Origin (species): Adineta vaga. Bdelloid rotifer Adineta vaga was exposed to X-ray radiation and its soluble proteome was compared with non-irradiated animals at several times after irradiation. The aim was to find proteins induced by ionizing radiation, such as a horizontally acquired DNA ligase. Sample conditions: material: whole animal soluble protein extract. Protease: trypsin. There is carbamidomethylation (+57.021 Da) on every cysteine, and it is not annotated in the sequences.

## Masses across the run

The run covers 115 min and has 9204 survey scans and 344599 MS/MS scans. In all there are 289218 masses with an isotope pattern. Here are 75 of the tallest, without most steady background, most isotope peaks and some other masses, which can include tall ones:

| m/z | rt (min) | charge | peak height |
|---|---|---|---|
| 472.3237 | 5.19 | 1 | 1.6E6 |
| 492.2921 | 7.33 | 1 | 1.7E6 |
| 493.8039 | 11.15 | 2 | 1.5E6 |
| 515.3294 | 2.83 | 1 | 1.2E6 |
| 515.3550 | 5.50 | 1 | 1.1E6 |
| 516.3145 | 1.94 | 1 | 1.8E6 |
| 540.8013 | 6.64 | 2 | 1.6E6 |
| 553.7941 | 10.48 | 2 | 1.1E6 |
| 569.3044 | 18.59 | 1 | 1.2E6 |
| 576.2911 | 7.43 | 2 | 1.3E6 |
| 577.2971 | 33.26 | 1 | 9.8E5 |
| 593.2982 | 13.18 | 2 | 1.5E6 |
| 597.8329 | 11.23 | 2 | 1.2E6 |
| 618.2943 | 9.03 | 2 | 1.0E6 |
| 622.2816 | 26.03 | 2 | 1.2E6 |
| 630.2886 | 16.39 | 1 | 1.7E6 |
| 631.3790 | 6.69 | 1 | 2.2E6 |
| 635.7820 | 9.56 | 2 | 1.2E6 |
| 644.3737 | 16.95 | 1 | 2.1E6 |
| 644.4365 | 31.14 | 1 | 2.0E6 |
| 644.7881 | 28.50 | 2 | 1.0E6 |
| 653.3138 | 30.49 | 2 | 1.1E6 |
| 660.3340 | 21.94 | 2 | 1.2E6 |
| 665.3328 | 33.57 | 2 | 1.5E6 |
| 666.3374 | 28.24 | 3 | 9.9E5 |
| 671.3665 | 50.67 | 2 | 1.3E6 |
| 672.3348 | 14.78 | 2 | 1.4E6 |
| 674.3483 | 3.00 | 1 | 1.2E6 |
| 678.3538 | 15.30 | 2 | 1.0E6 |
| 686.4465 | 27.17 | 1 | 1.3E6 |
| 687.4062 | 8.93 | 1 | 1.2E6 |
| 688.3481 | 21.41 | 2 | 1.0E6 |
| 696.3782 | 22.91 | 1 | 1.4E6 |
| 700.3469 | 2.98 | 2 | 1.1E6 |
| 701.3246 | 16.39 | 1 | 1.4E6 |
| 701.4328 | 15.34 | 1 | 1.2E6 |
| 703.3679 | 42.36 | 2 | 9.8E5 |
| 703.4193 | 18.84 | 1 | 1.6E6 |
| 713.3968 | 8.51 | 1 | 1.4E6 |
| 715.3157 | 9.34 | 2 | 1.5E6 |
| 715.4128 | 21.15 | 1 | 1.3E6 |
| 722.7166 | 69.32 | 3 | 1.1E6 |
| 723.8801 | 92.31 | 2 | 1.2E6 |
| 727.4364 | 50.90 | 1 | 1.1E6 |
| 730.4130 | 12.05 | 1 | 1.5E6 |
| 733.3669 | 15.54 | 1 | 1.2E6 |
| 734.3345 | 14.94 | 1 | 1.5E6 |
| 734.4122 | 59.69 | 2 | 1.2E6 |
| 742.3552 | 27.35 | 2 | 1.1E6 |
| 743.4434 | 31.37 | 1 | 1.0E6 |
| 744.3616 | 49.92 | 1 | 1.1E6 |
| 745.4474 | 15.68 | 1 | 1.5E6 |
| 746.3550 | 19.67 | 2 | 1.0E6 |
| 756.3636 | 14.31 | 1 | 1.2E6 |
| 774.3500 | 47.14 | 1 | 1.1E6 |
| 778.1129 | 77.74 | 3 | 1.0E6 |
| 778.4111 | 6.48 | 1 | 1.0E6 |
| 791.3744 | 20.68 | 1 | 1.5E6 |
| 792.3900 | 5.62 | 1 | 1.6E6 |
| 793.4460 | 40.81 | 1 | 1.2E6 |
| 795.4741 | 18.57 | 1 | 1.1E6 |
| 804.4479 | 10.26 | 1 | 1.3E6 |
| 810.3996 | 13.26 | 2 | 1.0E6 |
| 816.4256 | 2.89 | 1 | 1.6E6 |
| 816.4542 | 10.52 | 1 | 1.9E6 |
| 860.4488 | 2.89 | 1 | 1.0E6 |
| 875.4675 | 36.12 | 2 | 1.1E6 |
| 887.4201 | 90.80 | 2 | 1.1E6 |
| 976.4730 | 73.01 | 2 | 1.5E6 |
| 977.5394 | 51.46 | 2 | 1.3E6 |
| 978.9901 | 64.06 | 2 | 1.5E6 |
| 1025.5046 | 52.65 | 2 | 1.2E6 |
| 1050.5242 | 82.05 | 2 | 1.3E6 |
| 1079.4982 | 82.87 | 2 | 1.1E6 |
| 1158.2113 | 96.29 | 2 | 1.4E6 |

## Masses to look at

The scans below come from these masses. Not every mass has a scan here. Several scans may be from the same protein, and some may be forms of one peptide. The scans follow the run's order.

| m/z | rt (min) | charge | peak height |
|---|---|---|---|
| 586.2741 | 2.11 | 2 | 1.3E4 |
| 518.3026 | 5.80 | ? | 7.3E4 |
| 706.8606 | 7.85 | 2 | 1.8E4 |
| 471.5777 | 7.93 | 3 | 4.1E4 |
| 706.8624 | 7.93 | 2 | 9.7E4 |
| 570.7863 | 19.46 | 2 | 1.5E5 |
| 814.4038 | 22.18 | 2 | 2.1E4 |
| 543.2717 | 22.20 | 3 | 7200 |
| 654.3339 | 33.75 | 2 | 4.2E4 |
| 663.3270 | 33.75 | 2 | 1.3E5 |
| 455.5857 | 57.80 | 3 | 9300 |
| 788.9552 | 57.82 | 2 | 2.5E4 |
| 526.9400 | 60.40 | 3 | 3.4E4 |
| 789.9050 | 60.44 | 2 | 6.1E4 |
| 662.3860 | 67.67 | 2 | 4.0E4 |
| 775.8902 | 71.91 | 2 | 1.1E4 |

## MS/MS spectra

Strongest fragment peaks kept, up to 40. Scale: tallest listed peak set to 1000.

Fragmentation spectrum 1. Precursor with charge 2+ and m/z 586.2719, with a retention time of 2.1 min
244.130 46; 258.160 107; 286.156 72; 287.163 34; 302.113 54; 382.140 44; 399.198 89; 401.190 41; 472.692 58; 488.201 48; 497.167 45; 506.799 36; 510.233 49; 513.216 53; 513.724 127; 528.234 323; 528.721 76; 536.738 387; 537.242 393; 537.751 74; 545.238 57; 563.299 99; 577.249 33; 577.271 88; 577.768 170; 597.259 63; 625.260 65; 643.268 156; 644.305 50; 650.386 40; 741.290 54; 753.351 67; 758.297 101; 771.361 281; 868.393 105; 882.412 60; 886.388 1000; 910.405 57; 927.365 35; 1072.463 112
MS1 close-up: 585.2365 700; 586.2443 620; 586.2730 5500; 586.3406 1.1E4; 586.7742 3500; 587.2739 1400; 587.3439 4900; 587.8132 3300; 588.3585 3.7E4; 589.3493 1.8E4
Interpreted peaks:
- 399.198: y3
- 528.234: y4
- 643.268: y5
- 771.361: y6
- 886.388: y7
- 1072.463: y8
- 536.738: y8^2+
- 286.156: b2
- 644.305: b5
- 910.405: b7
- 513.216: b8^2+
- 244.130: y2-18
- 510.233: y4-18
- 625.260: y5-18
- 753.351: y6-18
- 868.393: y7-18
- 258.160: a2
- 882.412: a7
- 577.271: p-18^2+
- 577.768: p-17^2+
- 302.113: internal WD
- 488.201: internal DKDE
- 545.238: internal WDKD
- 537.242: y8^2+ M+1
Leading candidate: VWDKDEHDK, probability 0.99
From: ATP synthase subunit d, mitochondrial (BJG266_LOCUS33113, A0A813RD38, Adineta steineri)

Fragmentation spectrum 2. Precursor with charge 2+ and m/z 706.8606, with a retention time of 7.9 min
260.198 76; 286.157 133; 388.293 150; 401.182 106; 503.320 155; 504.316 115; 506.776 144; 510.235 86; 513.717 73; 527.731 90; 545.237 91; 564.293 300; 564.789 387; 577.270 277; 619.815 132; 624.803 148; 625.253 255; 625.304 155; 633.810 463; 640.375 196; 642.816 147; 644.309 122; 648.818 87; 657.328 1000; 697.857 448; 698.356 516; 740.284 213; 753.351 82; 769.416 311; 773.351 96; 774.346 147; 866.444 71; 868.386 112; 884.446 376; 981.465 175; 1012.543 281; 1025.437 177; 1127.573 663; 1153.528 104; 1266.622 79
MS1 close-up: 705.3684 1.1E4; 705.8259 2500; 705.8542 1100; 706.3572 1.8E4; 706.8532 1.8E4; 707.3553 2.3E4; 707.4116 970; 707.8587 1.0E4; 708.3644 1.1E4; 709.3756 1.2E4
Compared with scan 1, the neutral mass is about 241.18 Da heavier. Recurring here: that scan's b2 and b5. Moved by the same mass, divided by the ion's charge: scan 1's b8^2+ to 633.810 (b10^2+ here), y3 to 640.375 (y5 here), y4 to 769.416 (y6 here), y5 to 884.446 (y7 here), y6 to 1012.543 (y8 here).
Interpreted peaks:
- 260.198: y2
- 388.293: y3
- 503.320: y4
- 640.375: y5
- 769.416: y6
- 884.446: y7
- 1012.543: y8
- 506.776: y8^2+
- 1127.573: y9
- 564.293: y9^2+
- 657.328: y10^2+
- 286.157: b2
- 401.182: b3
- 644.309: b5
- 773.351: b6
- 1025.437: b8
- 1153.528: b9
- 577.270: b9^2+
- 1266.622: b10
- 633.810: b10^2+
- 866.444: y7-18
- 648.818: y10-17^2+
- 624.803: b10-18^2+
- 625.304: b10-17^2+
- 697.857: p-18^2+
- 698.356: p-17^2+
- 510.235: internal KDEH
- 545.237: internal WDKD
Leading candidate: VWDKDEHDKLK, probability 0.99
From: ATP synthase subunit d, mitochondrial (BJG266_LOCUS33113, A0A813RD38, Adineta steineri)

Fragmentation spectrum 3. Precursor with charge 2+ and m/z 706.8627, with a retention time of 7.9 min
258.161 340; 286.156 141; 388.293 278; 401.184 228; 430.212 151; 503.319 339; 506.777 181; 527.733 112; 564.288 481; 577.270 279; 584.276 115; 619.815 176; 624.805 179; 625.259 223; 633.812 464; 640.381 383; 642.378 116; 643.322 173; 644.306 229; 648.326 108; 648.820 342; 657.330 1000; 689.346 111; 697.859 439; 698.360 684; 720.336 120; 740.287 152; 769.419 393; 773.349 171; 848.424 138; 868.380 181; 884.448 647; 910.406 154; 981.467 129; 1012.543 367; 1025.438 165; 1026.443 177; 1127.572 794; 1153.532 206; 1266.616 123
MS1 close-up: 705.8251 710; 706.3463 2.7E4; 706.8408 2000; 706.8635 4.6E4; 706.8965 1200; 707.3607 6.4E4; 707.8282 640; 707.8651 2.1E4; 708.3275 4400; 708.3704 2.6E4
Same precursor as scan 2 and at about the same time. Recurring here: scan 2's y5, y6, y7, y8, y8^2+, y9, y9^2+ and y10^2+.
Interpreted peaks:
- 388.293: y3
- 503.319: y4
- 640.381: y5
- 769.419: y6
- 884.448: y7
- 1012.543: y8
- 506.777: y8^2+
- 1127.572: y9
- 564.288: y9^2+
- 657.330: y10^2+
- 286.156: b2
- 401.184: b3
- 644.306: b5
- 773.349: b6
- 910.406: b7
- 1025.438: b8
- 1153.532: b9
- 577.270: b9^2+
- 1266.616: b10
- 633.812: b10^2+
- 648.326: y10-18^2+
- 648.820: y10-17^2+
- 624.805: b10-18^2+
- 258.161: a2
- 697.859: p-18^2+
- 430.212: internal WDK
- 698.360: p-18^2+ M+1
- 1026.443: b8 M+1
Leading candidate: VWDKDEHDKLK, probability 0.99
From: ATP synthase subunit d, mitochondrial (BJG266_LOCUS33113, A0A813RD38, Adineta steineri)

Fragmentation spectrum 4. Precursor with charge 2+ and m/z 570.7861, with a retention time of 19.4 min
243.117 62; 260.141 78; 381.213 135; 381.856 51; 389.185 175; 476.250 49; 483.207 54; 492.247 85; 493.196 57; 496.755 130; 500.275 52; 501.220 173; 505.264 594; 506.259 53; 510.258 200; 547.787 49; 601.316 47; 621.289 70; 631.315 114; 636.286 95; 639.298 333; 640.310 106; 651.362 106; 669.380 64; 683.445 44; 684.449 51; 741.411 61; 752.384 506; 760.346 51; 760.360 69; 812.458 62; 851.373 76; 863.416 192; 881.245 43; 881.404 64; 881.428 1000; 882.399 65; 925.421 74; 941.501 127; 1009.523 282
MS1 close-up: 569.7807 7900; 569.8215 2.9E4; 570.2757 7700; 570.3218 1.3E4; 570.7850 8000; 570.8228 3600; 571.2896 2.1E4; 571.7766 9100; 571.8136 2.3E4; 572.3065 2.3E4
Interpreted peaks:
- 381.213: y3
- 510.258: y4
- 639.298: y5
- 752.384: y6
- 881.428: y7
- 1009.523: y8
- 505.264: y8^2+
- 260.141: b2
- 389.185: b3
- 631.315: b5
- 760.360: b6
- 492.247: y4-18
- 621.289: y5-18
- 863.416: y7-18
- 496.755: y8-17^2+
- 243.117: b2-17
- 493.196: internal EEYA
- 500.275: internal KELE
- 501.220: internal ELEE
Leading candidate: MKELEEYAK, probability 0.99
From: ATP synthase subunit d, mitochondrial (BJG266_LOCUS33113, A0A813RD38, Adineta steineri)

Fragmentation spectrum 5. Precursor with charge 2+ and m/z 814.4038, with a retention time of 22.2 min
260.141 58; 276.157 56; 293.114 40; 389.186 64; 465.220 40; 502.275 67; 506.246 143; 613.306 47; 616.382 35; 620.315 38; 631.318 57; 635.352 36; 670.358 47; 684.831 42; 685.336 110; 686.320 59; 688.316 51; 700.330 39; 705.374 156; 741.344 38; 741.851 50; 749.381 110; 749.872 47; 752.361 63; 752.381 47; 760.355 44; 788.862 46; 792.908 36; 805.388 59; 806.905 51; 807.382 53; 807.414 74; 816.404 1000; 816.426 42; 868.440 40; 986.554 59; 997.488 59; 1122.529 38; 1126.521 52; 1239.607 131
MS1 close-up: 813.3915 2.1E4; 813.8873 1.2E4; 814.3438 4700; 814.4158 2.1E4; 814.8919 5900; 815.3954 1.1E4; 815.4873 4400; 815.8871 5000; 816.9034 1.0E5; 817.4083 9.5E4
Relative to scan 4, the neutral mass is about 487.24 Da heavier. The peaks in common include scan 4's b2, b3, b5 and b6. Shifted by that mass: scan 4's y3 to 868.440 (y7 here), y4 to 997.488 (y8 here), y5 to 1126.521 (y9 here), y6 to 1239.607 (y10 here).
Interpreted peaks:
- 276.157: y2
- 506.246: y4
- 705.374: y6
- 868.440: y7
- 997.488: y8
- 1126.521: y9
- 1239.607: y10
- 620.315: y10^2+
- 684.831: y11^2+
- 260.141: b2
- 389.186: b3
- 502.275: b4
- 631.318: b5
- 760.355: b6
- 1122.529: b9
- 741.344: b12^2+
- 613.306: b5-18
- 805.388: p-18^2+
- 741.851: b12^2+ M+1
Leading candidate: MKELEEYAKSE[Methyl]EK, probability 0.80 or MKELEEYAKSEE[Methyl]K, probability 0.10
The site of the modification is ambiguous.
From: ATP synthase subunit d, mitochondrial (BJG266_LOCUS33113, A0A813RD38, Adineta steineri)

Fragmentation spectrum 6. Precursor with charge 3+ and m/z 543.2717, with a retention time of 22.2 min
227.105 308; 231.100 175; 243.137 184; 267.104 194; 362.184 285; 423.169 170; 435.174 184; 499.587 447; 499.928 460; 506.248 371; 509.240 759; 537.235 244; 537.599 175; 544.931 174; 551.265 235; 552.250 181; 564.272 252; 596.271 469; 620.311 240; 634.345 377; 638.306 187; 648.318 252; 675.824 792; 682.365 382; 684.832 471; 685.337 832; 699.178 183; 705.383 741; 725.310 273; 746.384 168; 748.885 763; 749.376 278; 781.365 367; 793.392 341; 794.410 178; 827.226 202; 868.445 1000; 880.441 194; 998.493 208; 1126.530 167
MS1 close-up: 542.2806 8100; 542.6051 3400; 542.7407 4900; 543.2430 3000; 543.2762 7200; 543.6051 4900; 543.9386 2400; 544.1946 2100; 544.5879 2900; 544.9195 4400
Interpreted peaks:
- 506.248: y4
- 634.345: y5
- 705.383: y6
- 868.445: y7
- 1126.530: y9
- 620.311: y10^2+
- 684.832: y11^2+
- 748.885: y12^2+
- 499.587: y12^3+
- 675.824: y11-18^2+
- 537.599: p-17^3+
Leading candidate: MKELEEYAKSE[Methyl]EK, probability 0.45 or MKELEEYAKSEE[Methyl]K, probability 0.40
The site of the modification is ambiguous.
From: ATP synthase subunit d, mitochondrial (BJG266_LOCUS33113, A0A813RD38, Adineta steineri)

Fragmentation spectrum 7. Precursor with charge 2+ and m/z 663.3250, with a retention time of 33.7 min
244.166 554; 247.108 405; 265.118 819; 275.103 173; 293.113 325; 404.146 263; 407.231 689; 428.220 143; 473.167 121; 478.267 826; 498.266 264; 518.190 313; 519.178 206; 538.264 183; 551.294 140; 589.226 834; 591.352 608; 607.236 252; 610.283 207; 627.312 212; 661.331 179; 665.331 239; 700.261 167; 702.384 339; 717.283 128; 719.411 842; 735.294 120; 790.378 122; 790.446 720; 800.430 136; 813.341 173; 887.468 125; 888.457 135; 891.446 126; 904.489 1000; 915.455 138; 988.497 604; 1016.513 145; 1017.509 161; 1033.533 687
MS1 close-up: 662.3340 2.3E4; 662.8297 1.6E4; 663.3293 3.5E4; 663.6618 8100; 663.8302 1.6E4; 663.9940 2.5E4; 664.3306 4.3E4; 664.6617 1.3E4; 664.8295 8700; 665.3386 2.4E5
Interpreted peaks:
- 244.166: y2
- 407.231: y3
- 478.267: y4
- 591.352: y5
- 719.411: y6
- 790.446: y7
- 904.489: y8
- 1033.533: y9
- 293.113: b2
- 607.236: b5
- 735.294: b6
- 702.384: y6-17
- 887.468: y8-17
- 1016.513: y9-17
- 275.103: b2-18
- 404.146: b3-18
- 518.190: b4-18
- 519.178: b4-17
- 589.226: b5-18
- 717.283: b6-18
- 265.118: a2
- 1017.509: y9-17 M+1
Leading candidate: EYENAQIAYPK, probability 0.99
From: ATP synthase subunit d, mitochondrial (BJG266_LOCUS33113, A0A813RD38, Adineta steineri)

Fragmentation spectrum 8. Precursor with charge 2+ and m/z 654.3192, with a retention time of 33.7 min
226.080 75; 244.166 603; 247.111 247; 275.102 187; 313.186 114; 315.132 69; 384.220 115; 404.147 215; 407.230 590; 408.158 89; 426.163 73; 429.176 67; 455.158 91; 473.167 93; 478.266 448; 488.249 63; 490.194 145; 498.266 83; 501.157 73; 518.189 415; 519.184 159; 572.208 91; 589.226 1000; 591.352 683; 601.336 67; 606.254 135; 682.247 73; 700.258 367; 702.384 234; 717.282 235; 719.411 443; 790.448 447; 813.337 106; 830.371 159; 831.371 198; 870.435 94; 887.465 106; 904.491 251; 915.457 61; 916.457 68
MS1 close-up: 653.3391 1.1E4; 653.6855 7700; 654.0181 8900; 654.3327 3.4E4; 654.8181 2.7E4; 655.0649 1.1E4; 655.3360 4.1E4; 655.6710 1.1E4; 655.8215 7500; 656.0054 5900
Compared with scan 7, this peptide measures about 18.01 Da lighter. Recurring here: scan 7's y2, y3, y4, y5, y6, y7 and y8. Moved by the same mass: that scan's b2 to 275.102, b5 to 589.226, b6 to 717.282.
Interpreted peaks:
- 244.166: y2
- 407.230: y3
- 478.266: y4
- 591.352: y5
- 719.411: y6
- 790.448: y7
- 904.491: y8
- 275.102: b2
- 404.147: b3
- 518.189: b4
- 589.226: b5
- 717.282: b6
- 830.371: b7
- 702.384: y6-17
- 887.465: y8-17
- 501.157: b4-17
- 700.258: b6-17
- 813.337: b7-17
- 247.111: a2
- 490.194: a4
- 313.186: internal AQI
- 315.132: internal ENA
Leading candidate: [Glu->pyro-Glu]-EYENAQIAYPK, probability 0.75
From: ATP synthase subunit d, mitochondrial (BJG266_LOCUS33113, A0A813RD38, Adineta steineri), if the peptide is right

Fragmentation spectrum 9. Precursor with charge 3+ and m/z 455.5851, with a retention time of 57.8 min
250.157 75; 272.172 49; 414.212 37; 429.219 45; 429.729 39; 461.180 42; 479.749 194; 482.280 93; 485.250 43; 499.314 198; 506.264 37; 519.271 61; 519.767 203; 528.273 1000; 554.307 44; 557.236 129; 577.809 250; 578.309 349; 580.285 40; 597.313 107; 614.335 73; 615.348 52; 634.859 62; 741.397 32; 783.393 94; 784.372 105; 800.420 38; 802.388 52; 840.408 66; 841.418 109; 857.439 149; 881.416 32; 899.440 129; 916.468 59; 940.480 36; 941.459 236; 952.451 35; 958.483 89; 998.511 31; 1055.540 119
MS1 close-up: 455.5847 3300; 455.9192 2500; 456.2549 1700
Interpreted peaks:
- 272.172: y2
- 499.314: y4
- 250.157: y4^2+
- 614.335: y5
- 800.420: y6
- 857.439: y7
- 429.219: y7^2+
- 958.483: y8
- 479.749: y8^2+
- 1055.540: y9
- 528.273: y9^2+
- 577.809: y10^2+
- 482.280: y4-17
- 597.313: y5-17
- 783.393: y6-17
- 840.408: y7-17
- 940.480: y8-18
- 941.459: y8-17
- 519.271: y9-18^2+
- 519.767: y9-17^2+
- 557.236: internal PTGWD
- 578.309: y10^2+ M+1
Leading candidate: PIVPTGWDARPR, probability 0.99
From: Uncharacterized protein (EDS130_LOCUS12377, A0A814DDX3, Adineta ricciae)

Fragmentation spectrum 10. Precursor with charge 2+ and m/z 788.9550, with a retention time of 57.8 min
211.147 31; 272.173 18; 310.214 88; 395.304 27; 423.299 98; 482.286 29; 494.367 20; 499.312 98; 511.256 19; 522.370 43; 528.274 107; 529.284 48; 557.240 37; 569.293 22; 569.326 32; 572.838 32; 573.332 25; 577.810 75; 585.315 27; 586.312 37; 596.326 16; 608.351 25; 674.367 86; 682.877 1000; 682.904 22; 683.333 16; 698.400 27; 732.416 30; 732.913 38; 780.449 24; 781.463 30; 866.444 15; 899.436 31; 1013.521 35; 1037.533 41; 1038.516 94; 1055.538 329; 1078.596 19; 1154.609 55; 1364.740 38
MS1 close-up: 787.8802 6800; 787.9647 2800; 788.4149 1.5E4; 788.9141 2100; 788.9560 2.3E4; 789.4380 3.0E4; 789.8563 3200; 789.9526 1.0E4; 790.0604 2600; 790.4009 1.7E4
Compared with scan 9, the neutral mass is about 212.16 Da heavier. The two peak together, so the shorter may have broken off the longer in the ion source. Recurring here: that scan's y2, y4, y9, y9^2+ and y10^2+.
Interpreted peaks:
- 272.173: y2
- 499.312: y4
- 1055.538: y9
- 528.274: y9^2+
- 1154.609: y10
- 577.810: y10^2+
- 1364.740: y12
- 682.877: y12^2+
- 732.416: y13^2+
- 310.214: b3
- 423.299: b4
- 522.370: b5
- 1078.596: b10
- 482.286: y4-17
- 596.326: y5-18
- 1037.533: y9-18
- 1038.516: y9-17
- 569.293: y10-17^2+
- 674.367: y12-17^2+
- 395.304: a4
- 780.449: p-17^2+
- 211.147: internal PI
- 557.240: internal PTGWD
- 732.913: y13^2+ M+1
Leading candidate: LVPIVPTGWDARPR, probability 0.99
From: Uncharacterized protein (EDS130_LOCUS12377, A0A814DDX3, Adineta ricciae)

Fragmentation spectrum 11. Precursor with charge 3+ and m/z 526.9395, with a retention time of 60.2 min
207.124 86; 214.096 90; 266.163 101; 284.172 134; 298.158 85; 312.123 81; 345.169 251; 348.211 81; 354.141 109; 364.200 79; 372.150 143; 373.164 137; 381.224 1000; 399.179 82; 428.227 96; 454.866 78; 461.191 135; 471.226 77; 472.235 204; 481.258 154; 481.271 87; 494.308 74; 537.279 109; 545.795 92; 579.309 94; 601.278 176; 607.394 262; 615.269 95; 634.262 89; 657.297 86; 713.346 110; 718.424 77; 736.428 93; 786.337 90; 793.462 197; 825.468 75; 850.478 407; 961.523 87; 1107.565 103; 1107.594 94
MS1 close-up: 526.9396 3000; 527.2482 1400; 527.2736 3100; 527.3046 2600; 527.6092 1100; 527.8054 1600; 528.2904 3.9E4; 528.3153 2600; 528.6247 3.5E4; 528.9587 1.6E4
Interpreted peaks:
- 284.172: y2
- 381.224: y3
- 494.308: y4
- 607.394: y5
- 736.428: y6
- 793.462: y7
- 850.478: y8
- 1107.565: y10
- 373.164: b2
- 472.235: b3
- 601.278: b4
- 266.163: y2-18
- 364.200: y3-17
- 718.424: y6-18
- 961.523: y9-17
- 481.258: y9-17^2+
- 345.169: a2
- 372.150: internal EQGG
Leading candidate: WWVEQGGELLPHK, probability 0.99
From: ATP synthase subunit d, mitochondrial (BJG266_LOCUS33113, A0A813RD38, Adineta steineri)

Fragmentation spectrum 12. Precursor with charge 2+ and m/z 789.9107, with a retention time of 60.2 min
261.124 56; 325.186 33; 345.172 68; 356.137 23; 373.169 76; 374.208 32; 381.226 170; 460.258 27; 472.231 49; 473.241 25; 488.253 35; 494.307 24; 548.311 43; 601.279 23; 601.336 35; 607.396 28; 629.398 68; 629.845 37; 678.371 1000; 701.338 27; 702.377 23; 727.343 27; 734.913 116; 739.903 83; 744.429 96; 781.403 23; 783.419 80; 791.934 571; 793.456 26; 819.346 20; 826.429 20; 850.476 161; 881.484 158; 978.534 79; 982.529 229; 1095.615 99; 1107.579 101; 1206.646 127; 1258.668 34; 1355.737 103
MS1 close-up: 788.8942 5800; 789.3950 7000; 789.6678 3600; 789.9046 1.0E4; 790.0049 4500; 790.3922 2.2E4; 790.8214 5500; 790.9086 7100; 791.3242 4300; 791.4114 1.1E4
Same neutral mass as scan 11, at another charge and at about the same time. Recurring here: that scan's b3, b4, y3, y4, y5, y7, y8 and y10.
Interpreted peaks:
- 381.226: y3
- 494.307: y4
- 607.396: y5
- 793.456: y7
- 850.476: y8
- 978.534: y9
- 1107.579: y10
- 1206.646: y11
- 373.169: b2
- 472.231: b3
- 601.279: b4
- 345.172: a2
- 781.403: p-17^2+
Leading candidate: WWVEQGGELLPHK, probability 0.99
From: ATP synthase subunit d, mitochondrial (BJG266_LOCUS33113, A0A813RD38, Adineta steineri)

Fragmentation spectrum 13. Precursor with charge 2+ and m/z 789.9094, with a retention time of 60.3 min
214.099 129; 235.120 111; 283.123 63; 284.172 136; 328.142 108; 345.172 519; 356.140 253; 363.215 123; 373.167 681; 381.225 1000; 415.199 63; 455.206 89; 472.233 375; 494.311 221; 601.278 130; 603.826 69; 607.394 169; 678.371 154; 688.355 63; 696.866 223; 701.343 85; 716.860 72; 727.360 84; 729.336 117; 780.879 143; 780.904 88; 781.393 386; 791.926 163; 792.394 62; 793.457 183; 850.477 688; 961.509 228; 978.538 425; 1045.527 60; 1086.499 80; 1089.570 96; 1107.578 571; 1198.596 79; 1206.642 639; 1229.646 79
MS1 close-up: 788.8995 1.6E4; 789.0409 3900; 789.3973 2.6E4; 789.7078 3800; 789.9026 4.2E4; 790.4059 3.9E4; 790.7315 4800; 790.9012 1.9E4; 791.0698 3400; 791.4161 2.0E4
Same precursor as scan 12 and at about the same time. The peaks in common include scan 12's y3, y4, y5, y7, y8, y9, y10 and y11.
Interpreted peaks:
- 284.172: y2
- 381.225: y3
- 494.311: y4
- 607.394: y5
- 793.457: y7
- 850.477: y8
- 978.538: y9
- 1107.578: y10
- 1206.642: y11
- 603.826: y11^2+
- 696.866: y12^2+
- 373.167: b2
- 472.233: b3
- 601.278: b4
- 729.336: b5
- 1198.596: b10
- 716.860: b12^2+
- 363.215: y3-18
- 961.509: y9-17
- 1089.570: y10-18
- 688.355: y12-17^2+
- 345.172: a2
- 701.343: a5
- 780.904: p-18^2+
- 781.393: p-17^2+
- 235.120: internal PH
- 415.199: internal WVE
Leading candidate: WWVEQGGELLPHK, probability 0.99
From: ATP synthase subunit d, mitochondrial (BJG266_LOCUS33113, A0A813RD38, Adineta steineri)

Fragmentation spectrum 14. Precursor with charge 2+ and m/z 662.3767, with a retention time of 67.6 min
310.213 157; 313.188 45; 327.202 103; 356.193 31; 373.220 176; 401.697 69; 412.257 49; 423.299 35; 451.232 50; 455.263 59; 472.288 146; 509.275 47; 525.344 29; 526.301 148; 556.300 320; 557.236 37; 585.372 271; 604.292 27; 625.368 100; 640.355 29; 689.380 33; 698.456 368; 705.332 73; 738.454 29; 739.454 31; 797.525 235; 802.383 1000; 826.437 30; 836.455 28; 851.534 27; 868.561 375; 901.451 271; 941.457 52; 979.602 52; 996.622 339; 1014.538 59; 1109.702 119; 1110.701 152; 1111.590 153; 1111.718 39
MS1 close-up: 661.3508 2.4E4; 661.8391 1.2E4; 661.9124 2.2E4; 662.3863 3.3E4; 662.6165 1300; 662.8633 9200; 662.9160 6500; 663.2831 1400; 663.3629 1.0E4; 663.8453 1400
Compared with scan 10, this peptide measures about 253.16 Da lighter. Recurring here: scan 10's b3 and b4. Moved by the same mass, divided by the ion's charge: that scan's y9 to 802.383 (y7 here), y9^2+ to 401.697 (y7^2+ here), y10 to 901.451 (y8 here), y10^2+ to 451.232 (y8^2+ here), y12 to 1111.590 (y10 here).
Interpreted peaks:
- 604.292: y5
- 705.332: y6
- 802.383: y7
- 401.697: y7^2+
- 901.451: y8
- 451.232: y8^2+
- 1014.538: y9
- 1111.590: y10
- 556.300: y10^2+
- 310.213: b3
- 423.299: b4
- 557.236: internal PTGWD
Leading candidate: LVPIVPTGWDAR, probability 0.99
From: Uncharacterized protein (EDS130_LOCUS12377, A0A814DDX3, Adineta ricciae)

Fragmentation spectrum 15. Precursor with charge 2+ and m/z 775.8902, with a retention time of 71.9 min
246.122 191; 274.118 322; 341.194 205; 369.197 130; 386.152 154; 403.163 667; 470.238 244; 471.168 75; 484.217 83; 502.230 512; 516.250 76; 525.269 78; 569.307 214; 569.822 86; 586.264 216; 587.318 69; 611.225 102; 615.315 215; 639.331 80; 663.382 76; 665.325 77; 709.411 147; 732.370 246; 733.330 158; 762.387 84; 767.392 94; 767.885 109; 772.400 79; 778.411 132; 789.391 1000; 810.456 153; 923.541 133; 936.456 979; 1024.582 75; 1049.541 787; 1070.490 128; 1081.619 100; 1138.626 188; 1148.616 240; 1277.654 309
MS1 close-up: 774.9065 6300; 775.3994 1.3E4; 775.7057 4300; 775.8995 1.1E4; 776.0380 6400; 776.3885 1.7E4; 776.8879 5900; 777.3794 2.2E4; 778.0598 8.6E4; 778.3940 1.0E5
Interpreted peaks:
- 341.194: y3
- 470.238: y4
- 569.307: y5
- 732.370: y6
- 789.391: y7
- 936.456: y8
- 1049.541: y9
- 525.269: y9^2+
- 1148.616: y10
- 1277.654: y11
- 639.331: y11^2+
- 274.118: b2
- 403.163: b3
- 502.230: b4
- 615.315: b5
- 762.387: b6
- 484.217: b4-18
- 665.325: b11-18^2+
- 246.122: a2
- 587.318: a5
Leading candidate: SWEVLFGYVEHGK, probability 0.99
From: Protein FRA10AC1 (EDS130_LOCUS12619, A0A814DLJ5, Adineta ricciae)

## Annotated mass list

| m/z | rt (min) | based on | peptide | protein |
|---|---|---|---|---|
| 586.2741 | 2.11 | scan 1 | VWDKDEHDK | ATP synthase subunit d, mitochondrial (A0A813RD38) |
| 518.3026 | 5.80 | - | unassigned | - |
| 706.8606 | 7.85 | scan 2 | VWDKDEHDKLK | ATP synthase subunit d, mitochondrial (A0A813RD38) |
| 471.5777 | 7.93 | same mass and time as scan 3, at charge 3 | VWDKDEHDKLK | ATP synthase subunit d, mitochondrial (A0A813RD38) |
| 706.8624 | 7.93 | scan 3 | VWDKDEHDKLK | ATP synthase subunit d, mitochondrial (A0A813RD38) |
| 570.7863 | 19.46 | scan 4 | MKELEEYAK | ATP synthase subunit d, mitochondrial (A0A813RD38) |
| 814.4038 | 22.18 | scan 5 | MKELEEYAKSE[Methyl]EK (site uncertain) | ATP synthase subunit d, mitochondrial (A0A813RD38) |
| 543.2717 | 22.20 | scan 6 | MKELEEYAKSE[Methyl]EK (site uncertain) | ATP synthase subunit d, mitochondrial (A0A813RD38) |
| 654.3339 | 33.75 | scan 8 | [Glu->pyro-Glu]-EYENAQIAYPK (uncertain) | ATP synthase subunit d, mitochondrial (A0A813RD38), if the peptide is right |
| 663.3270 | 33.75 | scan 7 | EYENAQIAYPK | ATP synthase subunit d, mitochondrial (A0A813RD38) |
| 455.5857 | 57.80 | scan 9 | PIVPTGWDARPR | Uncharacterized protein (A0A814DDX3) |
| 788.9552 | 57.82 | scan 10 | LVPIVPTGWDARPR | Uncharacterized protein (A0A814DDX3) |
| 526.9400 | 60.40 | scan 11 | WWVEQGGELLPHK | ATP synthase subunit d, mitochondrial (A0A813RD38) |
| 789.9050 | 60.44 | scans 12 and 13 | WWVEQGGELLPHK | ATP synthase subunit d, mitochondrial (A0A813RD38) |
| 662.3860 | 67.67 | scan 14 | LVPIVPTGWDAR | Uncharacterized protein (A0A814DDX3) |
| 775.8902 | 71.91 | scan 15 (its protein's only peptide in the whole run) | SWEVLFGYVEHGK | Protein FRA10AC1 (A0A814DLJ5) (rests on one peptide) |

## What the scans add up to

- Scans 1, 2, 3, 4, 5, 6, 7, 11, 12 and 13: 6 peptides of ATP synthase subunit d, mitochondrial (BJG266_LOCUS33113, A0A813RD38, Adineta steineri). These scans cover residues 82-92, 98-110, 159-169 and 184-196 of its 238 residues. Scan 8 may belong here too.
- Scans 9, 10 and 14: 3 peptides of Uncharacterized protein (EDS130_LOCUS12377, A0A814DDX3, Adineta ricciae). These scans cover residues 290-303 of its 386 residues.